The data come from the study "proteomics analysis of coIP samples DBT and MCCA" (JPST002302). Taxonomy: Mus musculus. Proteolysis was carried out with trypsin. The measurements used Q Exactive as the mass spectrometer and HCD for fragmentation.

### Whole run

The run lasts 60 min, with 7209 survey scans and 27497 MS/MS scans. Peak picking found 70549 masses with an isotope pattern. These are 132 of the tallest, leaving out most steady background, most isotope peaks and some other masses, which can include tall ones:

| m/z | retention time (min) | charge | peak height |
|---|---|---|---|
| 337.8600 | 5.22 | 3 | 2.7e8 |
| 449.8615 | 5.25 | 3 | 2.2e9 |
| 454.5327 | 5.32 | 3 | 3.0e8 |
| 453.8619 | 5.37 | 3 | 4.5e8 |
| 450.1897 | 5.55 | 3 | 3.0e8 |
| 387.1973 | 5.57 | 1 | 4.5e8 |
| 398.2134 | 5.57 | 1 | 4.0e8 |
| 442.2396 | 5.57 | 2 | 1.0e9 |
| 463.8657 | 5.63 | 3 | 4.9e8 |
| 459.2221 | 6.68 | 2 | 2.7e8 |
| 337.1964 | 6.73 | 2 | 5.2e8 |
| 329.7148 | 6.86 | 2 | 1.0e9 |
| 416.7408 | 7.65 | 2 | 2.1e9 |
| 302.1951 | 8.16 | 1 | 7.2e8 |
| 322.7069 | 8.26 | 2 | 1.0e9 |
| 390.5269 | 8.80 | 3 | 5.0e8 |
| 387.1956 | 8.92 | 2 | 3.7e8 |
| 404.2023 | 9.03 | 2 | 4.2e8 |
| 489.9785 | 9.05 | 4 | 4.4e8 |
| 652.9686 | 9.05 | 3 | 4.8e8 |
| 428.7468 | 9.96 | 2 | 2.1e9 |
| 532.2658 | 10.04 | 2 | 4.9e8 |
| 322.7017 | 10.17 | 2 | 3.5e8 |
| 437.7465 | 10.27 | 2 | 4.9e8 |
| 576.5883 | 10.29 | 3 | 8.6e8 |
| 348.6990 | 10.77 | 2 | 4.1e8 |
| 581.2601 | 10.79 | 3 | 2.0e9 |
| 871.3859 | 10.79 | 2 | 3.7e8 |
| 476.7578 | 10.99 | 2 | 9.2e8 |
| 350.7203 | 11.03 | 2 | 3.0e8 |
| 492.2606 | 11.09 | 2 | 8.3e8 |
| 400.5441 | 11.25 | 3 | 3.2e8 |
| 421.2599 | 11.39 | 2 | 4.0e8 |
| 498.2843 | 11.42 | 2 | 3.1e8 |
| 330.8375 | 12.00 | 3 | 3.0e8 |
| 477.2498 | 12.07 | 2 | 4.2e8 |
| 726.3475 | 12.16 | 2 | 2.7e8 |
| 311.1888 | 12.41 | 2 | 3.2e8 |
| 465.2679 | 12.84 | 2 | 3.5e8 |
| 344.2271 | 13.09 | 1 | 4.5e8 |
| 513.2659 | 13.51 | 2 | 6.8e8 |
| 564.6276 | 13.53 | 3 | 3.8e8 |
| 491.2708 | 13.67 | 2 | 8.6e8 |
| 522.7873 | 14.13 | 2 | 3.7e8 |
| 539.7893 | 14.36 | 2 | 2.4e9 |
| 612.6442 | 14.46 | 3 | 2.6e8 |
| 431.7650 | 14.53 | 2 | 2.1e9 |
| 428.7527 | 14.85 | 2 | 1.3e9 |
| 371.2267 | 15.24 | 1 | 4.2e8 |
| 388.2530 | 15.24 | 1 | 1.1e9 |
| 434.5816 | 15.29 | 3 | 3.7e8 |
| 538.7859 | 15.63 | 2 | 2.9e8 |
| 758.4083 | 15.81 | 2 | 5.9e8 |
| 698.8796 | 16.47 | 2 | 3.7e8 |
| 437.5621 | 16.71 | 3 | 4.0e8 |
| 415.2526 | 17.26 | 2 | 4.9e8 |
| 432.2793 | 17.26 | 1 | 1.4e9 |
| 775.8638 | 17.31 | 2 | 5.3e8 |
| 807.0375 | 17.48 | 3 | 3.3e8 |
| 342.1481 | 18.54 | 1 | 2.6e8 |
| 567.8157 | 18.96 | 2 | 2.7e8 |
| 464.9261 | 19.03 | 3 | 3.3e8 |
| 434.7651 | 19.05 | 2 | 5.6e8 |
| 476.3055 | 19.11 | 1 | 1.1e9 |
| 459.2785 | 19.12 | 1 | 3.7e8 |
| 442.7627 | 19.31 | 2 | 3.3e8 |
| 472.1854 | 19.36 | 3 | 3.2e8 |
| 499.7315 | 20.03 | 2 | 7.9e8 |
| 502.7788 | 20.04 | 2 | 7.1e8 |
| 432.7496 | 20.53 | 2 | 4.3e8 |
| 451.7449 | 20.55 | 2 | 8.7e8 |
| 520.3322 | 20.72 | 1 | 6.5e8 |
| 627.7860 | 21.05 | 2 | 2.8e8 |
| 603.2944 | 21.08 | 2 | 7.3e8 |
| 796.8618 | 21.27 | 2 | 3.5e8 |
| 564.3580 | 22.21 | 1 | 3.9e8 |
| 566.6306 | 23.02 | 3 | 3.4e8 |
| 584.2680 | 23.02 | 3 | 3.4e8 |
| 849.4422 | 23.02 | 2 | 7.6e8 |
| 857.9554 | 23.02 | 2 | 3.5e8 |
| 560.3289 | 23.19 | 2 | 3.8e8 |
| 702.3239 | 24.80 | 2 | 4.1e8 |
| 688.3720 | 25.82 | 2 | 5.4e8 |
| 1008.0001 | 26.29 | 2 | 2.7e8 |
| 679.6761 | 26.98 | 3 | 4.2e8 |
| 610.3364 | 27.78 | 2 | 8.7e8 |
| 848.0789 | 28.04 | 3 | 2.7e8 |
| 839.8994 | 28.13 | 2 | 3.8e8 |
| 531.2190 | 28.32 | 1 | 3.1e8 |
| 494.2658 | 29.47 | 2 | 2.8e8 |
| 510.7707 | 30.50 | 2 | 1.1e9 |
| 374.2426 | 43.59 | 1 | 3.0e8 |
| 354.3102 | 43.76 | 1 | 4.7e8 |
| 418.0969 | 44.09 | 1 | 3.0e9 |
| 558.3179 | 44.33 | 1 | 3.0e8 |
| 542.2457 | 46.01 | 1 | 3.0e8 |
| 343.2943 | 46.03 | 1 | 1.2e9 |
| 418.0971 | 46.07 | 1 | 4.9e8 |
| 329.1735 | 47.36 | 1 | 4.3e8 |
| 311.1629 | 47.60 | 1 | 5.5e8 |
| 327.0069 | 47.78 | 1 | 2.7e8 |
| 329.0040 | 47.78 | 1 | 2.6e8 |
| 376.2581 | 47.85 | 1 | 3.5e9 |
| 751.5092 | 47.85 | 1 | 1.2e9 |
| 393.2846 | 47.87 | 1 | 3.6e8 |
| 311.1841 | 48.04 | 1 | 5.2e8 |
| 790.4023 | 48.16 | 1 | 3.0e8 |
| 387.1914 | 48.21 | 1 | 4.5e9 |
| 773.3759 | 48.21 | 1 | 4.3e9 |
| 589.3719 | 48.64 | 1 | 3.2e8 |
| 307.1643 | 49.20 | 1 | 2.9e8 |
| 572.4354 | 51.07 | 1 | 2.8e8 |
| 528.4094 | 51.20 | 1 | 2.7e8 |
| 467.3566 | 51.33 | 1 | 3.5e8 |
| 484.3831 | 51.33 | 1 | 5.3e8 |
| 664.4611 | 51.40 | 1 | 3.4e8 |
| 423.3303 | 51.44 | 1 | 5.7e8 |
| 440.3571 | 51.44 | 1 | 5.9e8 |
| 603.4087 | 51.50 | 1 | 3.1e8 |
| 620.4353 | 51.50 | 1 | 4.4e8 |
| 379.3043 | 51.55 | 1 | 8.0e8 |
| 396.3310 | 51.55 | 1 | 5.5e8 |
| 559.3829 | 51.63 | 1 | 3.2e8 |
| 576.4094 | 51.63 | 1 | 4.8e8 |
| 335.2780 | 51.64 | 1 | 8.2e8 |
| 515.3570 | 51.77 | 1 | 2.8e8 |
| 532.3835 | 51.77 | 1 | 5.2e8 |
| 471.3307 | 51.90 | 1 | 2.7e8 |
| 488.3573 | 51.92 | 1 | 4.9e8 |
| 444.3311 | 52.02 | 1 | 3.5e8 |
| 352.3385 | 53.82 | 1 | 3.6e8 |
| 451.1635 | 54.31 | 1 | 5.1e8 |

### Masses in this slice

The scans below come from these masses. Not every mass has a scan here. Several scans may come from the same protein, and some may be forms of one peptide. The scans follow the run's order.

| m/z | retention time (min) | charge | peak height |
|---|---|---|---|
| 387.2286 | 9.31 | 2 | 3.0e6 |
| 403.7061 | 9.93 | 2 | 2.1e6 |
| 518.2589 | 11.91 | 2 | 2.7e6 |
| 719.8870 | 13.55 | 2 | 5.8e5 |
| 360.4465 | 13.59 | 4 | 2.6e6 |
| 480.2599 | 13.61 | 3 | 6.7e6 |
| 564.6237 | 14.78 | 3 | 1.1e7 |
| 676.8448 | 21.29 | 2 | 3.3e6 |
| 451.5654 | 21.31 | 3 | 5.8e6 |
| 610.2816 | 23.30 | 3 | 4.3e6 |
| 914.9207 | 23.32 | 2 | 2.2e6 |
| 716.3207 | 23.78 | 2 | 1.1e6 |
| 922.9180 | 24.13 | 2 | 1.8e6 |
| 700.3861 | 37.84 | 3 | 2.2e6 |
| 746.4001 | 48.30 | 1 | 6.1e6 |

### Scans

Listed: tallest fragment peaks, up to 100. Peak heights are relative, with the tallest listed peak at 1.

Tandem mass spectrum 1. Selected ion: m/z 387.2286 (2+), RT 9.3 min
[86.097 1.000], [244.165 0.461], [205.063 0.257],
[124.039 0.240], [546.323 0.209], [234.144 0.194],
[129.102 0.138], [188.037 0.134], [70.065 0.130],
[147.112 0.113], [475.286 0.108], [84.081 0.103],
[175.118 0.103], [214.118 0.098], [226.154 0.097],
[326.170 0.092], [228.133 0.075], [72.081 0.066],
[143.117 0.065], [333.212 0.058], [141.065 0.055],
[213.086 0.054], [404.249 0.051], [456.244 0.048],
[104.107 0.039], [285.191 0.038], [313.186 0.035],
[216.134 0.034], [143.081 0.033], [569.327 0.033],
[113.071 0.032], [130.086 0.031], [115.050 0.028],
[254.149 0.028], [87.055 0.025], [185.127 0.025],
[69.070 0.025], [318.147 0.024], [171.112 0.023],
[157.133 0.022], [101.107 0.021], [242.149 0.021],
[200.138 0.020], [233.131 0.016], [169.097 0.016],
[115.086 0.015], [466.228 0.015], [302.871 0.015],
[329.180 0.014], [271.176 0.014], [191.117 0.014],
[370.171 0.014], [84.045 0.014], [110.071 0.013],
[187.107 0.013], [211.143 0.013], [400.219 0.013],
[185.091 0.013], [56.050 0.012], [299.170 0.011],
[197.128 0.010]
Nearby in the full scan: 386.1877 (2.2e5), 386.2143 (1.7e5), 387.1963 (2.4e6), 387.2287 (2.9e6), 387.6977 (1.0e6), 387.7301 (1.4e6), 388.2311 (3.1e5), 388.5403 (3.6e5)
Proposed sequence: GGIAAAVSK
Probability: 0.99
From: ADP/ATP translocase 1 (Slc25a4, P48962)
Annotated peaks:
72.081: imm(V)
84.081: imm(K-NH3)
86.097: imm(L/I)
87.055: a2
101.107: imm(K)
115.050: b2
115.086: internal-AA-CO
129.102: y1-H2O
130.086: y1-NH3
143.081: internal-AA
143.117: internal-GI-CO
147.112: y1
157.133: internal-IA-CO
169.097: internal-VS-H2O
171.112: internal-GI
185.127: internal-IA
187.107: internal-VS
200.138: a3
214.118: internal-AAA
216.134: y2-H2O
228.133: b3
234.144: y2
242.149: internal-GIA
271.176: a4
299.170: b4
313.186: internal-GIAA
329.180: internal-AAVS
333.212: y3
404.249: y4
475.286: y5
546.323: y6

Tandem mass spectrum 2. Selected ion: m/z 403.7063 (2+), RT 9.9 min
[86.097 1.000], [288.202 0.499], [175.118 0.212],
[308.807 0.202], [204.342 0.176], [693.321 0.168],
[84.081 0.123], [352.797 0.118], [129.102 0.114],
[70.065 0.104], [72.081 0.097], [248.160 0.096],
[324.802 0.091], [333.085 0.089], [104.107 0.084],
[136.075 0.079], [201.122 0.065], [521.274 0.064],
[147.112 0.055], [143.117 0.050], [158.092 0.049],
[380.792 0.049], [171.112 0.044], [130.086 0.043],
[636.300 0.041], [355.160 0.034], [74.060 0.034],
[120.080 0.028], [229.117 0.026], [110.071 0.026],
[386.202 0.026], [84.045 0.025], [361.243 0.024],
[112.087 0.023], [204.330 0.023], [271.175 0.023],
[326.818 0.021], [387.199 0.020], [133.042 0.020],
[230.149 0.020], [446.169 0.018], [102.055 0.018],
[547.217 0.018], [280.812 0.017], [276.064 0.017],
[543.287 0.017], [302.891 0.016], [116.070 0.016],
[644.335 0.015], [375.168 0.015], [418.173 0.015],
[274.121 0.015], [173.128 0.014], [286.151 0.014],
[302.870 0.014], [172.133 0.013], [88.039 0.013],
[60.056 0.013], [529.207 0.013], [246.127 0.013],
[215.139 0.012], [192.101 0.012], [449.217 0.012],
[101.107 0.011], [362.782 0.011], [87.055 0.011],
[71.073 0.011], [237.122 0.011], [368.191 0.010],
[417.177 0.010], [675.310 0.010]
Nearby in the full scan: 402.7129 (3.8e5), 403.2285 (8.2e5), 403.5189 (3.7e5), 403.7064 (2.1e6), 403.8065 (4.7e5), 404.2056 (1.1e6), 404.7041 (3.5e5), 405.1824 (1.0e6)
Proposed sequence: LGDC(cam)LTK
Probability: 0.99
From: ADP/ATP translocase 1 (Slc25a4, P48962)
Annotated peaks:
74.060: imm(T)
84.081: imm(K-NH3)
86.097: imm(L/I)
88.039: imm(D)
101.107: imm(K)
129.102: y1-H2O
130.086: y1-NH3
133.042: imm(C(cam))
143.117: a2
147.112: y1
171.112: b2
230.149: y2-H2O
248.160: y2
333.085: internal-GDC(cam)
361.243: y3
375.168: internal-C(cam)LT
418.173: a4
446.169: b4
521.274: y4
636.300: y5
675.310: y6-H2O
693.321: y6

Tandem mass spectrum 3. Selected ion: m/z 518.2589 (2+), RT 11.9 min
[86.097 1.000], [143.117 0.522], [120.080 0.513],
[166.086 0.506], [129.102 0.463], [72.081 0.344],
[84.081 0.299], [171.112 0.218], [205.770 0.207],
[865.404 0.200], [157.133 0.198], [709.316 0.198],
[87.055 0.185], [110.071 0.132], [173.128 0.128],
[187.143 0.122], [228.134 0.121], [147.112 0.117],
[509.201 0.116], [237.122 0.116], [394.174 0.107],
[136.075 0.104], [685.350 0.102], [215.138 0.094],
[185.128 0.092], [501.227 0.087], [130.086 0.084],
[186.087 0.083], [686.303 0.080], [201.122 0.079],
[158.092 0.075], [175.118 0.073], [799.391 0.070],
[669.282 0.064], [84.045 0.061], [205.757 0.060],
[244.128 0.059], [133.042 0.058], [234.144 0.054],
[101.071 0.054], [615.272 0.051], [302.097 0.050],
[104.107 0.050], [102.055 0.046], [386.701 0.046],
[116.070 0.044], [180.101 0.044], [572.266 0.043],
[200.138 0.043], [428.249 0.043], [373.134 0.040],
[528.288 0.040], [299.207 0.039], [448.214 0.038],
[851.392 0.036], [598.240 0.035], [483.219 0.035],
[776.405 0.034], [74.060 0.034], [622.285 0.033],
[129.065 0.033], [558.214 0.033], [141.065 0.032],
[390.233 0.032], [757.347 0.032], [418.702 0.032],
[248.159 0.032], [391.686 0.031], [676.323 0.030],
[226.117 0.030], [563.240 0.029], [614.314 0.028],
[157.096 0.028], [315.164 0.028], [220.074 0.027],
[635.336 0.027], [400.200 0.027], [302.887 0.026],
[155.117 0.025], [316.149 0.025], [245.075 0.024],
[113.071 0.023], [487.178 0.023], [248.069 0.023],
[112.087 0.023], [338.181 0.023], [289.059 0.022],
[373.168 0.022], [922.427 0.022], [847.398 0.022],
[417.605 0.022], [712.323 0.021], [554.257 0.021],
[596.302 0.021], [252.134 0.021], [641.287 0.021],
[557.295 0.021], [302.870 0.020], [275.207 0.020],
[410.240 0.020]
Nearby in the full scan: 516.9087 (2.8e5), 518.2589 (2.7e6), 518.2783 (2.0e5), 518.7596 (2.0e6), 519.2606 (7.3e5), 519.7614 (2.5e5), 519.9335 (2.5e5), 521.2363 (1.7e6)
Proposed sequence: IAKDEGANAF
Probability: 0.99
From: ADP/ATP translocase 1 (Slc25a4, P48962)
Annotated peaks:
84.045: imm(E-H2O)
84.081: imm(K-NH3)
86.097: imm(L/I)
87.055: imm(N)
102.055: imm(E)
120.080: imm(F)
157.133: a2
166.086: y1
185.128: b2
237.122: y2
302.097: internal-DEG
315.164: internal-AKD
373.134: internal-DEGA
373.168: internal-KDE
391.686: b8-NH3^2+
400.200: b8^2+
410.240: b4-H2O
428.249: b4
557.295: b5
596.302: b6-H2O
614.314: b6
685.350: b7
799.391: b8
851.392: y8
922.427: y9

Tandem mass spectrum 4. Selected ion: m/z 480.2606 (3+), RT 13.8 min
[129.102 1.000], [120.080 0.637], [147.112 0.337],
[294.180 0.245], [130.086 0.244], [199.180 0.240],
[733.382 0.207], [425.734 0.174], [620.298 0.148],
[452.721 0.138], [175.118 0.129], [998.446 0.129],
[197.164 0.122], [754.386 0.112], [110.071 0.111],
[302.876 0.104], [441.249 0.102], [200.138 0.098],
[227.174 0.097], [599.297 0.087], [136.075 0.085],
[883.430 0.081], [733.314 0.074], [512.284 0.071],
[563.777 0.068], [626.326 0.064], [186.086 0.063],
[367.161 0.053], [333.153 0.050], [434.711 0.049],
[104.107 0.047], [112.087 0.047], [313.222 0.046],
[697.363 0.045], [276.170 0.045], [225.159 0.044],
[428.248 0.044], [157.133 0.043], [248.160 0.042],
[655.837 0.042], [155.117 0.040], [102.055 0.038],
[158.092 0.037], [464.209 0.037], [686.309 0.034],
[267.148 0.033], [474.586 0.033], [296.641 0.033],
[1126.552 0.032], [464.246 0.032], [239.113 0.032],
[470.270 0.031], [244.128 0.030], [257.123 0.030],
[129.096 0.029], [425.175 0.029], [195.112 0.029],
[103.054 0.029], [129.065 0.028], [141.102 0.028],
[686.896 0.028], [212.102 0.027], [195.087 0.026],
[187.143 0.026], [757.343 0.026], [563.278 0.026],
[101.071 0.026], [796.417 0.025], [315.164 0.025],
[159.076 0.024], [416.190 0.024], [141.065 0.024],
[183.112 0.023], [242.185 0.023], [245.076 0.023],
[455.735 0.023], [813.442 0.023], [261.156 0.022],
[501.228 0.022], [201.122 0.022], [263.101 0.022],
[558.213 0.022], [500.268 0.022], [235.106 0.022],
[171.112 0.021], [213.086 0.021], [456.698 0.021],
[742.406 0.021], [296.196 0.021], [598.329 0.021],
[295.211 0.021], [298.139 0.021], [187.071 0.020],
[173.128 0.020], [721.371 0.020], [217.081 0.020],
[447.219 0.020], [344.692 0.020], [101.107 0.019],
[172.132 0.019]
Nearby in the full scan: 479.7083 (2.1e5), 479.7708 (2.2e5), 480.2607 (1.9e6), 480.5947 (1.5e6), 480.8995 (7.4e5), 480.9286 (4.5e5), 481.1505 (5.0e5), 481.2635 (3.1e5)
Proposed sequence: KIAKDEGANAFFK
Probability: 0.99
From: ADP/ATP translocase 1 (Slc25a4, P48962)
Annotated peaks:
101.107: a1
102.055: imm(E)
120.080: imm(F)
129.102: y1-H2O
130.086: y1-NH3
147.112: y1
225.159: b2-NH3
242.185: b2
257.123: internal-ANA
276.170: y2-H2O
294.180: y2
295.211: b3-H2O
296.196: b3-NH3
313.222: b3
315.164: internal-AKD
333.153: internal-NAF
428.248: internal-IAKD
441.249: y3
455.735: b9-NH3^2+
464.246: b9^2+
474.586: prec-NH3^3+
512.284: y4
563.777: y10^2+
599.297: y11^2+
626.326: y5
655.837: y12^2+
697.363: y6
742.406: b7
754.386: y7
796.417: b8-NH3
813.442: b8
883.430: y8
998.446: y9
1126.552: y10

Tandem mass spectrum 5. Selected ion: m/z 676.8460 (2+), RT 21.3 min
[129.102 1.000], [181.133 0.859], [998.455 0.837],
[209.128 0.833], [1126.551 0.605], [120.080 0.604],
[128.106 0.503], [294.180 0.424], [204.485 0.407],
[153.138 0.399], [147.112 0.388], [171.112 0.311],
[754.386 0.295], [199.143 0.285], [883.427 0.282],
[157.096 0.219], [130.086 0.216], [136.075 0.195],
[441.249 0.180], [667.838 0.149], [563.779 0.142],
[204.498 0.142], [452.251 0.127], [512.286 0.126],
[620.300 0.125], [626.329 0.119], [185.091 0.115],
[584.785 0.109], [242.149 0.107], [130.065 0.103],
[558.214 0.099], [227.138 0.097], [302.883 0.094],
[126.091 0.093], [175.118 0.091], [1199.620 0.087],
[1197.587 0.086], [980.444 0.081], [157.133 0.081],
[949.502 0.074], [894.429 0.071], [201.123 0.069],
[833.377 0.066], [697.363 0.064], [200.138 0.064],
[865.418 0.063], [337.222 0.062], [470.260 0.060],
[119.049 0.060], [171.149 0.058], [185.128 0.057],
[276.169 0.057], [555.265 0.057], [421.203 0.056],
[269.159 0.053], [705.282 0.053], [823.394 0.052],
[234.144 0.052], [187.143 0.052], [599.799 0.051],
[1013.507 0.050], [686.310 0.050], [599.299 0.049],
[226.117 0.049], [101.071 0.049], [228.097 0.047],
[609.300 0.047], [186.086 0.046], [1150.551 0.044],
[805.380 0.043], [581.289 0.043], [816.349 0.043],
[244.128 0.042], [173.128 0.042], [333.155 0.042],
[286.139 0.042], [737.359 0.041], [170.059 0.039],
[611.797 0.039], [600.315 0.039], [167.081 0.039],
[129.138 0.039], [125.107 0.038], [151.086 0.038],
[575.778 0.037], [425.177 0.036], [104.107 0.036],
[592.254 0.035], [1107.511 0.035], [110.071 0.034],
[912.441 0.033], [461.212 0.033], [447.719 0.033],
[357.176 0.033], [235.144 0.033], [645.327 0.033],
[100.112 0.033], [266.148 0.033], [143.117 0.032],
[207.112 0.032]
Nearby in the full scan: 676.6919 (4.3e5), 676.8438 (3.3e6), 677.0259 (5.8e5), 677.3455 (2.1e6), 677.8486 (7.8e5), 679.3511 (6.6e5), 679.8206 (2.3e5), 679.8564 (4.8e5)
Relative to scan 4, this peptide measures about 86.08 Da lighter. Shared peaks include scan 4's y4, y5, y6, y7, y8, y9, y10 and y10^2+. Moved by the same mass, divided by the ion's charge: scan 4's b3 to 227.138 (b2 here), b9^2+ to 421.203 (b8^2+ here).
Proposed sequence: (ac)-IAKDEGANAFFK
Probability: 0.98
From: ADP/ATP translocase 1 (Slc25a4, P48962)
Annotated peaks:
120.080: imm(F)
128.106: a1
129.102: y1-H2O
130.086: y1-NH3
147.112: y1
186.086: internal-AN
199.143: a2
200.138: internal-AK
209.128: b2-H2O
227.138: b2
244.128: internal-KD
276.169: y2-H2O
294.180: y2
333.155: internal-NAF
337.222: b3-H2O
421.203: b8^2+
441.249: y3
447.719: b9-H2O^2+
452.251: b4-H2O
470.260: b4
512.286: y4
555.265: y10-NH3^2+
563.779: y10^2+
581.289: b5-H2O
599.299: b5
609.300: y5-NH3
626.329: y5
667.838: prec-H2O^2+
697.363: y6
737.359: y7-NH3
754.386: y7
823.394: b8-H2O
865.418: y8-H2O
883.427: y8
894.429: b9-H2O
912.441: b9
980.444: y9-H2O
998.455: y9
1126.551: y10
1197.587: y11

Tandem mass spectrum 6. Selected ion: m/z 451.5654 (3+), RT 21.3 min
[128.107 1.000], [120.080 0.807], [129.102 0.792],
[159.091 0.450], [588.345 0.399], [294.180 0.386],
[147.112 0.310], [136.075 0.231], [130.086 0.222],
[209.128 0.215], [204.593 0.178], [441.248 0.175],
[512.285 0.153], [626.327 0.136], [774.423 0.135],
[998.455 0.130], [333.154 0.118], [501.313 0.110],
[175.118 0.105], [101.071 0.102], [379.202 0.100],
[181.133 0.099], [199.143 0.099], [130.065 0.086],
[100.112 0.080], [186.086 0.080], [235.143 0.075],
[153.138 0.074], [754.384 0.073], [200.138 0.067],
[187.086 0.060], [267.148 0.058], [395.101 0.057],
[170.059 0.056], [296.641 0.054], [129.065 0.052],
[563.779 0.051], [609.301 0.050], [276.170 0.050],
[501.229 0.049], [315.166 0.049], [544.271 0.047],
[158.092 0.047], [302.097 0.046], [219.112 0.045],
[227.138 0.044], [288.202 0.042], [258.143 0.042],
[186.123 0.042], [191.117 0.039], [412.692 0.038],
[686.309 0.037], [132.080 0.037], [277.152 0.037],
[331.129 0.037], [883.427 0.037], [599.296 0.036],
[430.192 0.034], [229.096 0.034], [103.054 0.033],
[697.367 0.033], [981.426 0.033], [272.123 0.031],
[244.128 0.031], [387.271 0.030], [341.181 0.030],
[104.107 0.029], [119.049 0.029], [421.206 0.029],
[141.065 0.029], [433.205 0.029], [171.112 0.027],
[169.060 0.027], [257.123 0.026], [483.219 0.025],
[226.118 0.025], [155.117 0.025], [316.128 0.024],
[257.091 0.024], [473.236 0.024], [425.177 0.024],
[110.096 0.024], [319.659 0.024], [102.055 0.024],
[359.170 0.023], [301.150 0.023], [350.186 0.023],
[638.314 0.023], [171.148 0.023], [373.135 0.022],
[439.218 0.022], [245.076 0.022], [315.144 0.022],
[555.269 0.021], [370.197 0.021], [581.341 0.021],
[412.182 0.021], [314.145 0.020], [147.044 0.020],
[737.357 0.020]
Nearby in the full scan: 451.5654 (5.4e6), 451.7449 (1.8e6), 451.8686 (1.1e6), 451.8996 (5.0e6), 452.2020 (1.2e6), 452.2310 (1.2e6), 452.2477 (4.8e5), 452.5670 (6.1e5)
Same neutral mass as scan 5, at another charge and at about the same time. Recurring here: that scan's y3, y4, y5, y6, y7, y8, y9 and y10^2+.
Proposed sequence: (ac)-IAKDEGANAFFK
Probability: 0.98
From: ADP/ATP translocase 1 (Slc25a4, P48962)
Annotated peaks:
101.071: internal-GA-CO
102.055: imm(E)
120.080: imm(F)
128.107: a1
129.065: internal-GA
129.102: y1-H2O
130.086: y1-NH3
147.112: y1
158.092: internal-AN-CO
186.086: internal-AN
191.117: internal-AF-CO
199.143: a2
200.138: internal-AK
209.128: b2-H2O
219.112: internal-AF
227.138: b2
244.128: internal-KD
245.076: internal-DE
257.123: internal-ANA
276.170: y2-H2O
277.152: y2-NH3
294.180: y2
302.097: internal-DEG
314.145: internal-GANA
315.166: internal-AKD
319.659: b6-H2O^2+
333.154: internal-NAF
373.135: internal-DEGA
412.692: b8-NH3^2+
421.206: b8^2+
430.192: internal-KDEG
441.248: y3
512.285: y4
555.269: y10-NH3^2+
563.779: y10^2+
599.296: b5
609.301: y5-NH3
626.327: y5
638.314: b6-H2O
697.367: y6
737.357: y7-NH3
754.384: y7
883.427: y8
981.426: y9-NH3
998.455: y9

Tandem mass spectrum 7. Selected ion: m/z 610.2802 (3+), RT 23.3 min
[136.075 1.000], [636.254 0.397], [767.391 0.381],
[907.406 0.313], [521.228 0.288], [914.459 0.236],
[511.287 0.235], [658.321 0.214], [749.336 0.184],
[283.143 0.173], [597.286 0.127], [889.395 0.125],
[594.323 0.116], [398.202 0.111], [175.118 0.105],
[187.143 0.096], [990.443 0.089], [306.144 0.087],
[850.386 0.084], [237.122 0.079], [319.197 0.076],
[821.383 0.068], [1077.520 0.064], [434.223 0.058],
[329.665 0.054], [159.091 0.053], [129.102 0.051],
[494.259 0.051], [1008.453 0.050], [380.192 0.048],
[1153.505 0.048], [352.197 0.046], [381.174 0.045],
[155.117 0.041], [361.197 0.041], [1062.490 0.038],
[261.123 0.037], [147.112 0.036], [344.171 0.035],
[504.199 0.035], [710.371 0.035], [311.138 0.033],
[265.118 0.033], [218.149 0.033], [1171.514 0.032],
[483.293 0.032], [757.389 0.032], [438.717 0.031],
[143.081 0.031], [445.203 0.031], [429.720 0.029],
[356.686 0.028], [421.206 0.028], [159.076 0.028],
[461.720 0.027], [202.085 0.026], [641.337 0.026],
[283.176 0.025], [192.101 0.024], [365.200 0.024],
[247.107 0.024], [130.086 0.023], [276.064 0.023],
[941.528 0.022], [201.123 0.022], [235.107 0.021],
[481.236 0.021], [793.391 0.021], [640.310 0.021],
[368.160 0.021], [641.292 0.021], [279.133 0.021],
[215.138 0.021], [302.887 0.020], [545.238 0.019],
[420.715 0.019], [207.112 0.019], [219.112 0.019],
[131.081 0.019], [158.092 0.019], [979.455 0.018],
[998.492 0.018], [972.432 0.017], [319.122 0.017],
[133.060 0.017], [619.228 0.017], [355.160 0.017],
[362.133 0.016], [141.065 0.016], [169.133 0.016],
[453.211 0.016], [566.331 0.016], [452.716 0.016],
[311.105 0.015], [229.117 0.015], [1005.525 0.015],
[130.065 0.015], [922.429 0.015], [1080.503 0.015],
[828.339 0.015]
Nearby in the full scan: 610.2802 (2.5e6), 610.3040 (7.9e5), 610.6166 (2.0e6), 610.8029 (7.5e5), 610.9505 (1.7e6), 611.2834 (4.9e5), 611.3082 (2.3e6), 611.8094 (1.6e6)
Proposed sequence: (ac)-KGADIMYTGTLDC(cam)WR
Probability: 0.90
Lower-ranked matches: K(ac)GADIMYTGTLDC(cam)WR, 0.10
The peaks do not settle the modification site.
From: ADP/ATP translocase 1 (Slc25a4, P48962)
Annotated peaks for the first candidate:
131.081: internal-TG-CO
136.075: imm(Y)
141.065: internal-TG-H2O
158.092: y1-NH3
159.076: internal-TG
159.091: imm(W)
175.118: y1
187.143: internal-TL-CO
201.123: internal-DI-CO
215.138: internal-TL
229.117: internal-DI
237.122: internal-YT-CO
247.107: internal-YT-H2O
265.118: internal-YT
276.064: internal-DC(cam)
329.665: b6^2+
344.171: y2-NH3
361.197: y2
445.203: y7-H2O^2+
452.716: b8-H2O^2+
453.211: b8-NH3^2+
461.720: b8^2+
504.199: y3-NH3
521.228: y3
619.228: y4-NH3
636.254: y4
640.310: b6-H2O
641.292: b6-NH3
658.321: b6
749.336: y5
793.391: a7
821.383: b7
850.386: y6
889.395: y7-H2O
907.406: y7
922.429: b8
979.455: b9
990.443: y8-H2O
1008.453: y8
1062.490: b10-H2O
1080.503: b10
1153.505: y9-H2O
1171.514: y9
Apparently also in the isolation window: AAYFGIYDTAK (2+), giving b2 143.081, y1 147.112, y2 218.149, b3 306.144, y3 319.197, y4 434.223, y5 597.286, y6 710.371, y7 767.391, y8 914.459, y9 1077.520

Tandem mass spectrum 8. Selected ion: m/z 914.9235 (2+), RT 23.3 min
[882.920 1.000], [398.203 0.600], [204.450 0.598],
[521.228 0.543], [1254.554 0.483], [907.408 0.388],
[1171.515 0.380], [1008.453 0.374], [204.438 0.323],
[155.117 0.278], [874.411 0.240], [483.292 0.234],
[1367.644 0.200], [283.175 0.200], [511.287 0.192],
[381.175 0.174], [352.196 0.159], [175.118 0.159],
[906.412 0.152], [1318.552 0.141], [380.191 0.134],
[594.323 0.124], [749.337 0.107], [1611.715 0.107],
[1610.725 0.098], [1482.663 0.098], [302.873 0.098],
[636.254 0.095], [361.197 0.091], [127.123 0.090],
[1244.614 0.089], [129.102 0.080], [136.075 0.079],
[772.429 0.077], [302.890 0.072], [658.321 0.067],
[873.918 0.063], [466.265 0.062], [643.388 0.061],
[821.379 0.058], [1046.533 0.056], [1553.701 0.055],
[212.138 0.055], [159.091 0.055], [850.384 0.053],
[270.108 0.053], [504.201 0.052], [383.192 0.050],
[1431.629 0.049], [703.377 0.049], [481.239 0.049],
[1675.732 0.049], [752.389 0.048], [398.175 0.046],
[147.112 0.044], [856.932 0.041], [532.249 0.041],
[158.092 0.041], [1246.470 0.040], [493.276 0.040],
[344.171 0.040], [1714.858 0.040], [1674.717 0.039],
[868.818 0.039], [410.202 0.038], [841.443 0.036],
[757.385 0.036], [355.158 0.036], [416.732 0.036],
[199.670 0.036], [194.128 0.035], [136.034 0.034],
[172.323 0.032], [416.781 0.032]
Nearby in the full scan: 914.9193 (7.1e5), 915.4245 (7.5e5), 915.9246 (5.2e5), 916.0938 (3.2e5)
The same neutral mass as scan 7, in a different charge state and at about the same time. Shared peaks include scan 7's y2, y3, y4, y5, y6, y7, y8 and y9.
Proposed sequence: (ac)-KGADIMYTGTLDC(cam)WR
Probability: 0.75
Lower-ranked matches: K(ac)GADIMYTGTLDC(cam)WR, 0.20
The peaks do not settle the modification site.
From: ADP/ATP translocase 1 (Slc25a4, P48962)
Annotated peaks for the first candidate:
136.075: imm(Y)
158.092: y1-NH3
159.091: imm(W)
175.118: y1
344.171: y2-NH3
361.197: y2
504.201: y3-NH3
521.228: y3
636.254: y4
658.321: b6
749.337: y5
821.379: b7
850.384: y6
906.412: prec-NH3^2+
907.408: y7
1008.453: y8
1171.515: y9

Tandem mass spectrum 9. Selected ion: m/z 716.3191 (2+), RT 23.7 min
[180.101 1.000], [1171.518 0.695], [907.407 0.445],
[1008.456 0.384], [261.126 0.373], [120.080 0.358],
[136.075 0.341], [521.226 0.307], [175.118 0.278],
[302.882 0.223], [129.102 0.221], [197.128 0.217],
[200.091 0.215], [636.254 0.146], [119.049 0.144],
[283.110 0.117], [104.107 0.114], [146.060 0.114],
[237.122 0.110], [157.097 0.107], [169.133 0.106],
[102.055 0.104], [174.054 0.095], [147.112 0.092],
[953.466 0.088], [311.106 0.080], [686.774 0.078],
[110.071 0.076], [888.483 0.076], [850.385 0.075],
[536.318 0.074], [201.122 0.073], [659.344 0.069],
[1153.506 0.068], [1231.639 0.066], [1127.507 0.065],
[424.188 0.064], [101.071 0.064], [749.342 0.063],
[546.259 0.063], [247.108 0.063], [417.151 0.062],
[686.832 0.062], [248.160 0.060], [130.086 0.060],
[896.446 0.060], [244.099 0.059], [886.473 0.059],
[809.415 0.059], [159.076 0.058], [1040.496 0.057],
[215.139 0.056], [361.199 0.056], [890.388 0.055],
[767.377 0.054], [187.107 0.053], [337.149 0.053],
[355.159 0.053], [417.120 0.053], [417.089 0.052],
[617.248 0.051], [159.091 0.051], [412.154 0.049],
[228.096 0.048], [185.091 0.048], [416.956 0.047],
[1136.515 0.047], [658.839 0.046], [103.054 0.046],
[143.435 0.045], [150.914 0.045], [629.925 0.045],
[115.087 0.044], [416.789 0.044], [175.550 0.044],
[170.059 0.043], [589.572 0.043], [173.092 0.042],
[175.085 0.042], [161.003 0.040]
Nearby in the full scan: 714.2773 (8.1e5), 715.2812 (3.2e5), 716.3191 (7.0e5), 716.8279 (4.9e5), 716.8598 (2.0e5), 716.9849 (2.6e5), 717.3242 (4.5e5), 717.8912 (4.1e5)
Compared with scan 7, the neutral mass is about 397.20 Da lighter. The peaks in common include that scan's y2, y3, y4, y5, y6, y7, y8 and y9. Shifted by that mass: that scan's b6 to 261.126 (b2 here), b7 to 424.188 (b3 here).
Proposed sequence: IM(ox)YTGTLDC(cam)WR
Probability: 0.99
From: ADP/ATP translocase 1 (Slc25a4, P48962) (or a close relative)
Annotated peaks:
136.075: imm(Y)
159.091: imm(W)
175.118: y1
197.128: b2-CH4SO
261.126: b2
361.199: y2
412.154: internal-M(ox)YT
424.188: b3
521.226: y3
636.254: y4
749.342: y5
850.385: y6
890.388: y7-NH3
907.407: y7
1008.456: y8
1153.506: y9-H2O
1171.518: y9

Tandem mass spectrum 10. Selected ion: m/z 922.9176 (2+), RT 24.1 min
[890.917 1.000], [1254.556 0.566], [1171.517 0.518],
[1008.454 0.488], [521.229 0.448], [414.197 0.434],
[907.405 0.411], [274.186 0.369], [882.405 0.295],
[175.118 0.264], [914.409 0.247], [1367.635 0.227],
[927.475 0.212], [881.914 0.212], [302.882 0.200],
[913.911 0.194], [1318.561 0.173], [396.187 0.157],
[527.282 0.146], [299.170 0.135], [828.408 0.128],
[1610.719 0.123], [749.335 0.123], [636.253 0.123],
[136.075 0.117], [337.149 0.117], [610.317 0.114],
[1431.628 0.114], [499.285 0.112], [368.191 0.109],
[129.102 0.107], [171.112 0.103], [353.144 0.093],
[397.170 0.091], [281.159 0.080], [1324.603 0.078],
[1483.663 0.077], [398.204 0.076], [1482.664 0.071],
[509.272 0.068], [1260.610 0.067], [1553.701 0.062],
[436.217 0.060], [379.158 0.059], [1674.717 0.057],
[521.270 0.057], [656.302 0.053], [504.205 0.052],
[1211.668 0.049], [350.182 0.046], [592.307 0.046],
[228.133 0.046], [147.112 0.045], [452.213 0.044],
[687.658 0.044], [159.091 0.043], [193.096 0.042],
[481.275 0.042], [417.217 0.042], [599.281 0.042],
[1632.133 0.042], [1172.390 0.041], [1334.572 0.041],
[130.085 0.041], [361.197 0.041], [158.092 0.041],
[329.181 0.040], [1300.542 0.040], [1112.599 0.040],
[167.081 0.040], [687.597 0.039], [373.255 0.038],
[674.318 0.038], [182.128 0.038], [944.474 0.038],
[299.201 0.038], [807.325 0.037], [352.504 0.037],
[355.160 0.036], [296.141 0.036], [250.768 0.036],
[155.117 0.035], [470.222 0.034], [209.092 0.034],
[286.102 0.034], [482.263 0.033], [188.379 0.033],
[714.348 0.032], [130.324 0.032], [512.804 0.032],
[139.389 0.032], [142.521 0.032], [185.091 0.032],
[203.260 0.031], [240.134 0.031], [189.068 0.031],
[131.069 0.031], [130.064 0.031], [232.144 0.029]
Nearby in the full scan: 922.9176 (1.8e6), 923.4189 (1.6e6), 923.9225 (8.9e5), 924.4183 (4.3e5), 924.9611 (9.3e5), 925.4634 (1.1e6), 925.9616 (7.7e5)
Relative to scan 7, this peptide measures about 16.00 Da heavier. Shared peaks include scan 7's y1, y2, y3, y4, y5, y7, y8 and y9. Shifted by that mass: that scan's b6 to 674.318.
Proposed sequence: (ac)-KGADIM(ox)YTGTLDC(cam)WR
Probability: 0.65
Lower-ranked matches: K(ac)GADIM(ox)YTGTLDC(cam)WR, 0.30
The peaks do not settle the modification site.
From: ADP/ATP translocase 1 (Slc25a4, P48962)
Annotated peaks for the first candidate:
136.075: imm(Y)
158.092: y1-NH3
159.091: imm(W)
171.112: b1
175.118: y1
228.133: b2
281.159: b3-H2O
299.170: b3
361.197: y2
396.187: b4-H2O
397.170: b4-NH3
414.197: b4
499.285: a5
504.205: y3-NH3
509.272: b5-H2O
521.229: y3
527.282: b5
610.317: b6-CH4SO
636.253: y4
656.302: b6-H2O
674.318: b6
749.335: y5
890.917: prec-CH4SO^2+
907.405: y7
913.911: prec-H2O^2+
914.409: prec-NH3^2+
1008.454: y8
1171.517: y9
1254.556: y10-CH4SO
1260.610: b12-CH4SO
1300.542: y10-H2O
1318.561: y10
1324.603: b12
1367.635: y11-CH4SO
1431.628: y11
1482.664: y12-CH4SO
1483.663: y12-CH4SO M+1
1553.701: y13-CH4SO
1610.719: y14-CH4SO
1674.717: y14

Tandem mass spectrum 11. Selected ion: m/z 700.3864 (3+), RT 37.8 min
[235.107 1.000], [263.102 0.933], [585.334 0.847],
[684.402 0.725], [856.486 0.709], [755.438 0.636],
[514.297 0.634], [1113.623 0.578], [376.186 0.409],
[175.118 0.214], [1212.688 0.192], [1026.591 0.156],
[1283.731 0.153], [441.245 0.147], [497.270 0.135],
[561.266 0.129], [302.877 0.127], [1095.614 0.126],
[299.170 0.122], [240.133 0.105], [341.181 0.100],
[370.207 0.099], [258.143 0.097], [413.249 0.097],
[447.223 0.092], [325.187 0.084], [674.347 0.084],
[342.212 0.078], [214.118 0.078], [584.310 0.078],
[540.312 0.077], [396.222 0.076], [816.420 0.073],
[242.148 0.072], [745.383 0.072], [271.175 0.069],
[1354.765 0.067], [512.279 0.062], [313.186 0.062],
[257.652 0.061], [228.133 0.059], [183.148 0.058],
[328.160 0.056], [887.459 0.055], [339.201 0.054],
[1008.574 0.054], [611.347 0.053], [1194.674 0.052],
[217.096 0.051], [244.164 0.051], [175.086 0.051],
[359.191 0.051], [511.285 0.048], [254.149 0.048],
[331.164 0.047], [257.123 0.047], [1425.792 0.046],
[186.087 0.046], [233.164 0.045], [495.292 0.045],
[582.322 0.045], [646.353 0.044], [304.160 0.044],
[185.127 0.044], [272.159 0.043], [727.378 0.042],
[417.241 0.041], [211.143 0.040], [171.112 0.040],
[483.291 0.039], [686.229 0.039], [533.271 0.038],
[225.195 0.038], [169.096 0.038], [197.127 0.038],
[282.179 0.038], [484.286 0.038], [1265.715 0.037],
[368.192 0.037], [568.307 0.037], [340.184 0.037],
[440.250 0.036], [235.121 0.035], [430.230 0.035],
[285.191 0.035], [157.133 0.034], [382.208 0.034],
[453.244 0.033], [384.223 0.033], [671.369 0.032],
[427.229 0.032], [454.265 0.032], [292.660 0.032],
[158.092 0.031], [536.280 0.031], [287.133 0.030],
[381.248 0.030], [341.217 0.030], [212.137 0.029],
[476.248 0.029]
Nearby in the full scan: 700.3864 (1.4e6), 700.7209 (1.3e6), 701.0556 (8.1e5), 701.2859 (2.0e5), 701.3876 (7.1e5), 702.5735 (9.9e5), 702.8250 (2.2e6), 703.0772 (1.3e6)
Proposed sequence: DFLAGGIAAAVSK(ac)TAVAPIER
Probability: 0.99
From: ADP/ATP translocase 1 (Slc25a4, P48962)
Annotated peaks:
157.133: internal-LA-CO
158.092: y1-NH3
169.096: internal-AP
171.112: internal-GI
175.118: y1
183.148: internal-PI-CO
185.127: internal-LA
186.087: internal-AGG
211.143: internal-PI
214.118: internal-AAA
228.133: internal-GGI
235.107: a2
240.133: internal-SK(ac)-H2O
242.148: internal-LAG
244.164: internal-K(ac)T-CO
254.149: internal-K(ac)T-H2O
257.652: y4^2+
258.143: internal-SK(ac)
263.102: b2
272.159: internal-K(ac)T
282.179: internal-API
287.133: y2-NH3
299.170: internal-LAGG
304.160: y2
313.186: internal-GIAA
339.201: internal-AVAP
340.184: internal-PIE
341.181: internal-SK(ac)T-H2O
359.191: internal-SK(ac)T
376.186: b3
381.248: internal-VAPI
417.241: y3
430.230: internal-SK(ac)TA
447.223: b4
497.270: y4-NH3
514.297: y4
533.271: a6
561.266: b6
568.307: y5-NH3
585.334: y5
646.353: a7
674.347: b7
684.402: y6
727.378: b8-H2O
745.383: b8
755.438: y7
816.420: b9
856.486: y8
887.459: b10
1008.574: y9-H2O
1026.591: y9
1095.614: y10-H2O
1113.623: y10
1194.674: y11-H2O
1212.688: y11
1265.715: y12-H2O
1283.731: y12
1354.765: y13
1425.792: y14

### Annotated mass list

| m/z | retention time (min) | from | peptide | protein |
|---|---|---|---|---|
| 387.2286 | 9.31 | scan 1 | GGIAAAVSK | Slc25a4 |
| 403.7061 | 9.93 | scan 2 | LGDC(cam)LTK | Slc25a4 |
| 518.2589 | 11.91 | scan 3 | IAKDEGANAF | Slc25a4 |
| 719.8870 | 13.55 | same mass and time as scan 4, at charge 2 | KIAKDEGANAFFK | Slc25a4 |
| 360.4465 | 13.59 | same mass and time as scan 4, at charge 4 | KIAKDEGANAFFK | Slc25a4 |
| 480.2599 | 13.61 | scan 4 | KIAKDEGANAFFK | Slc25a4 |
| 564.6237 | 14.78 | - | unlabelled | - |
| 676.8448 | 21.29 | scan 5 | (ac)-IAKDEGANAFFK | Slc25a4 |
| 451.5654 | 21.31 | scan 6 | (ac)-IAKDEGANAFFK | Slc25a4 |
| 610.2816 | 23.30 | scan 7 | (ac)-KGADIMYTGTLDC(cam)WR (site uncertain) | Slc25a4 |
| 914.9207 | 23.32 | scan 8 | (ac)-KGADIMYTGTLDC(cam)WR (site uncertain) | Slc25a4 |
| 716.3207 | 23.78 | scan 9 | IM(ox)YTGTLDC(cam)WR | Slc25a4 (or a close relative) |
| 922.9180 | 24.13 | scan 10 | (ac)-KGADIM(ox)YTGTLDC(cam)WR (site uncertain) | Slc25a4 |
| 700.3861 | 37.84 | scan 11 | DFLAGGIAAAVSK(ac)TAVAPIER | Slc25a4 |
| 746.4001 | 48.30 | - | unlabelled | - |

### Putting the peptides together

- Scans 1, 2, 3, 4, 5, 6, 7, 8, 9, 10 and 11: 8 peptides of ADP/ATP translocase 1 (Slc25a4, P48962). These scans cover residues 11-31, 157-163 and 245-272 of its 298 residues. 1 of the peptides could also come from a close relative.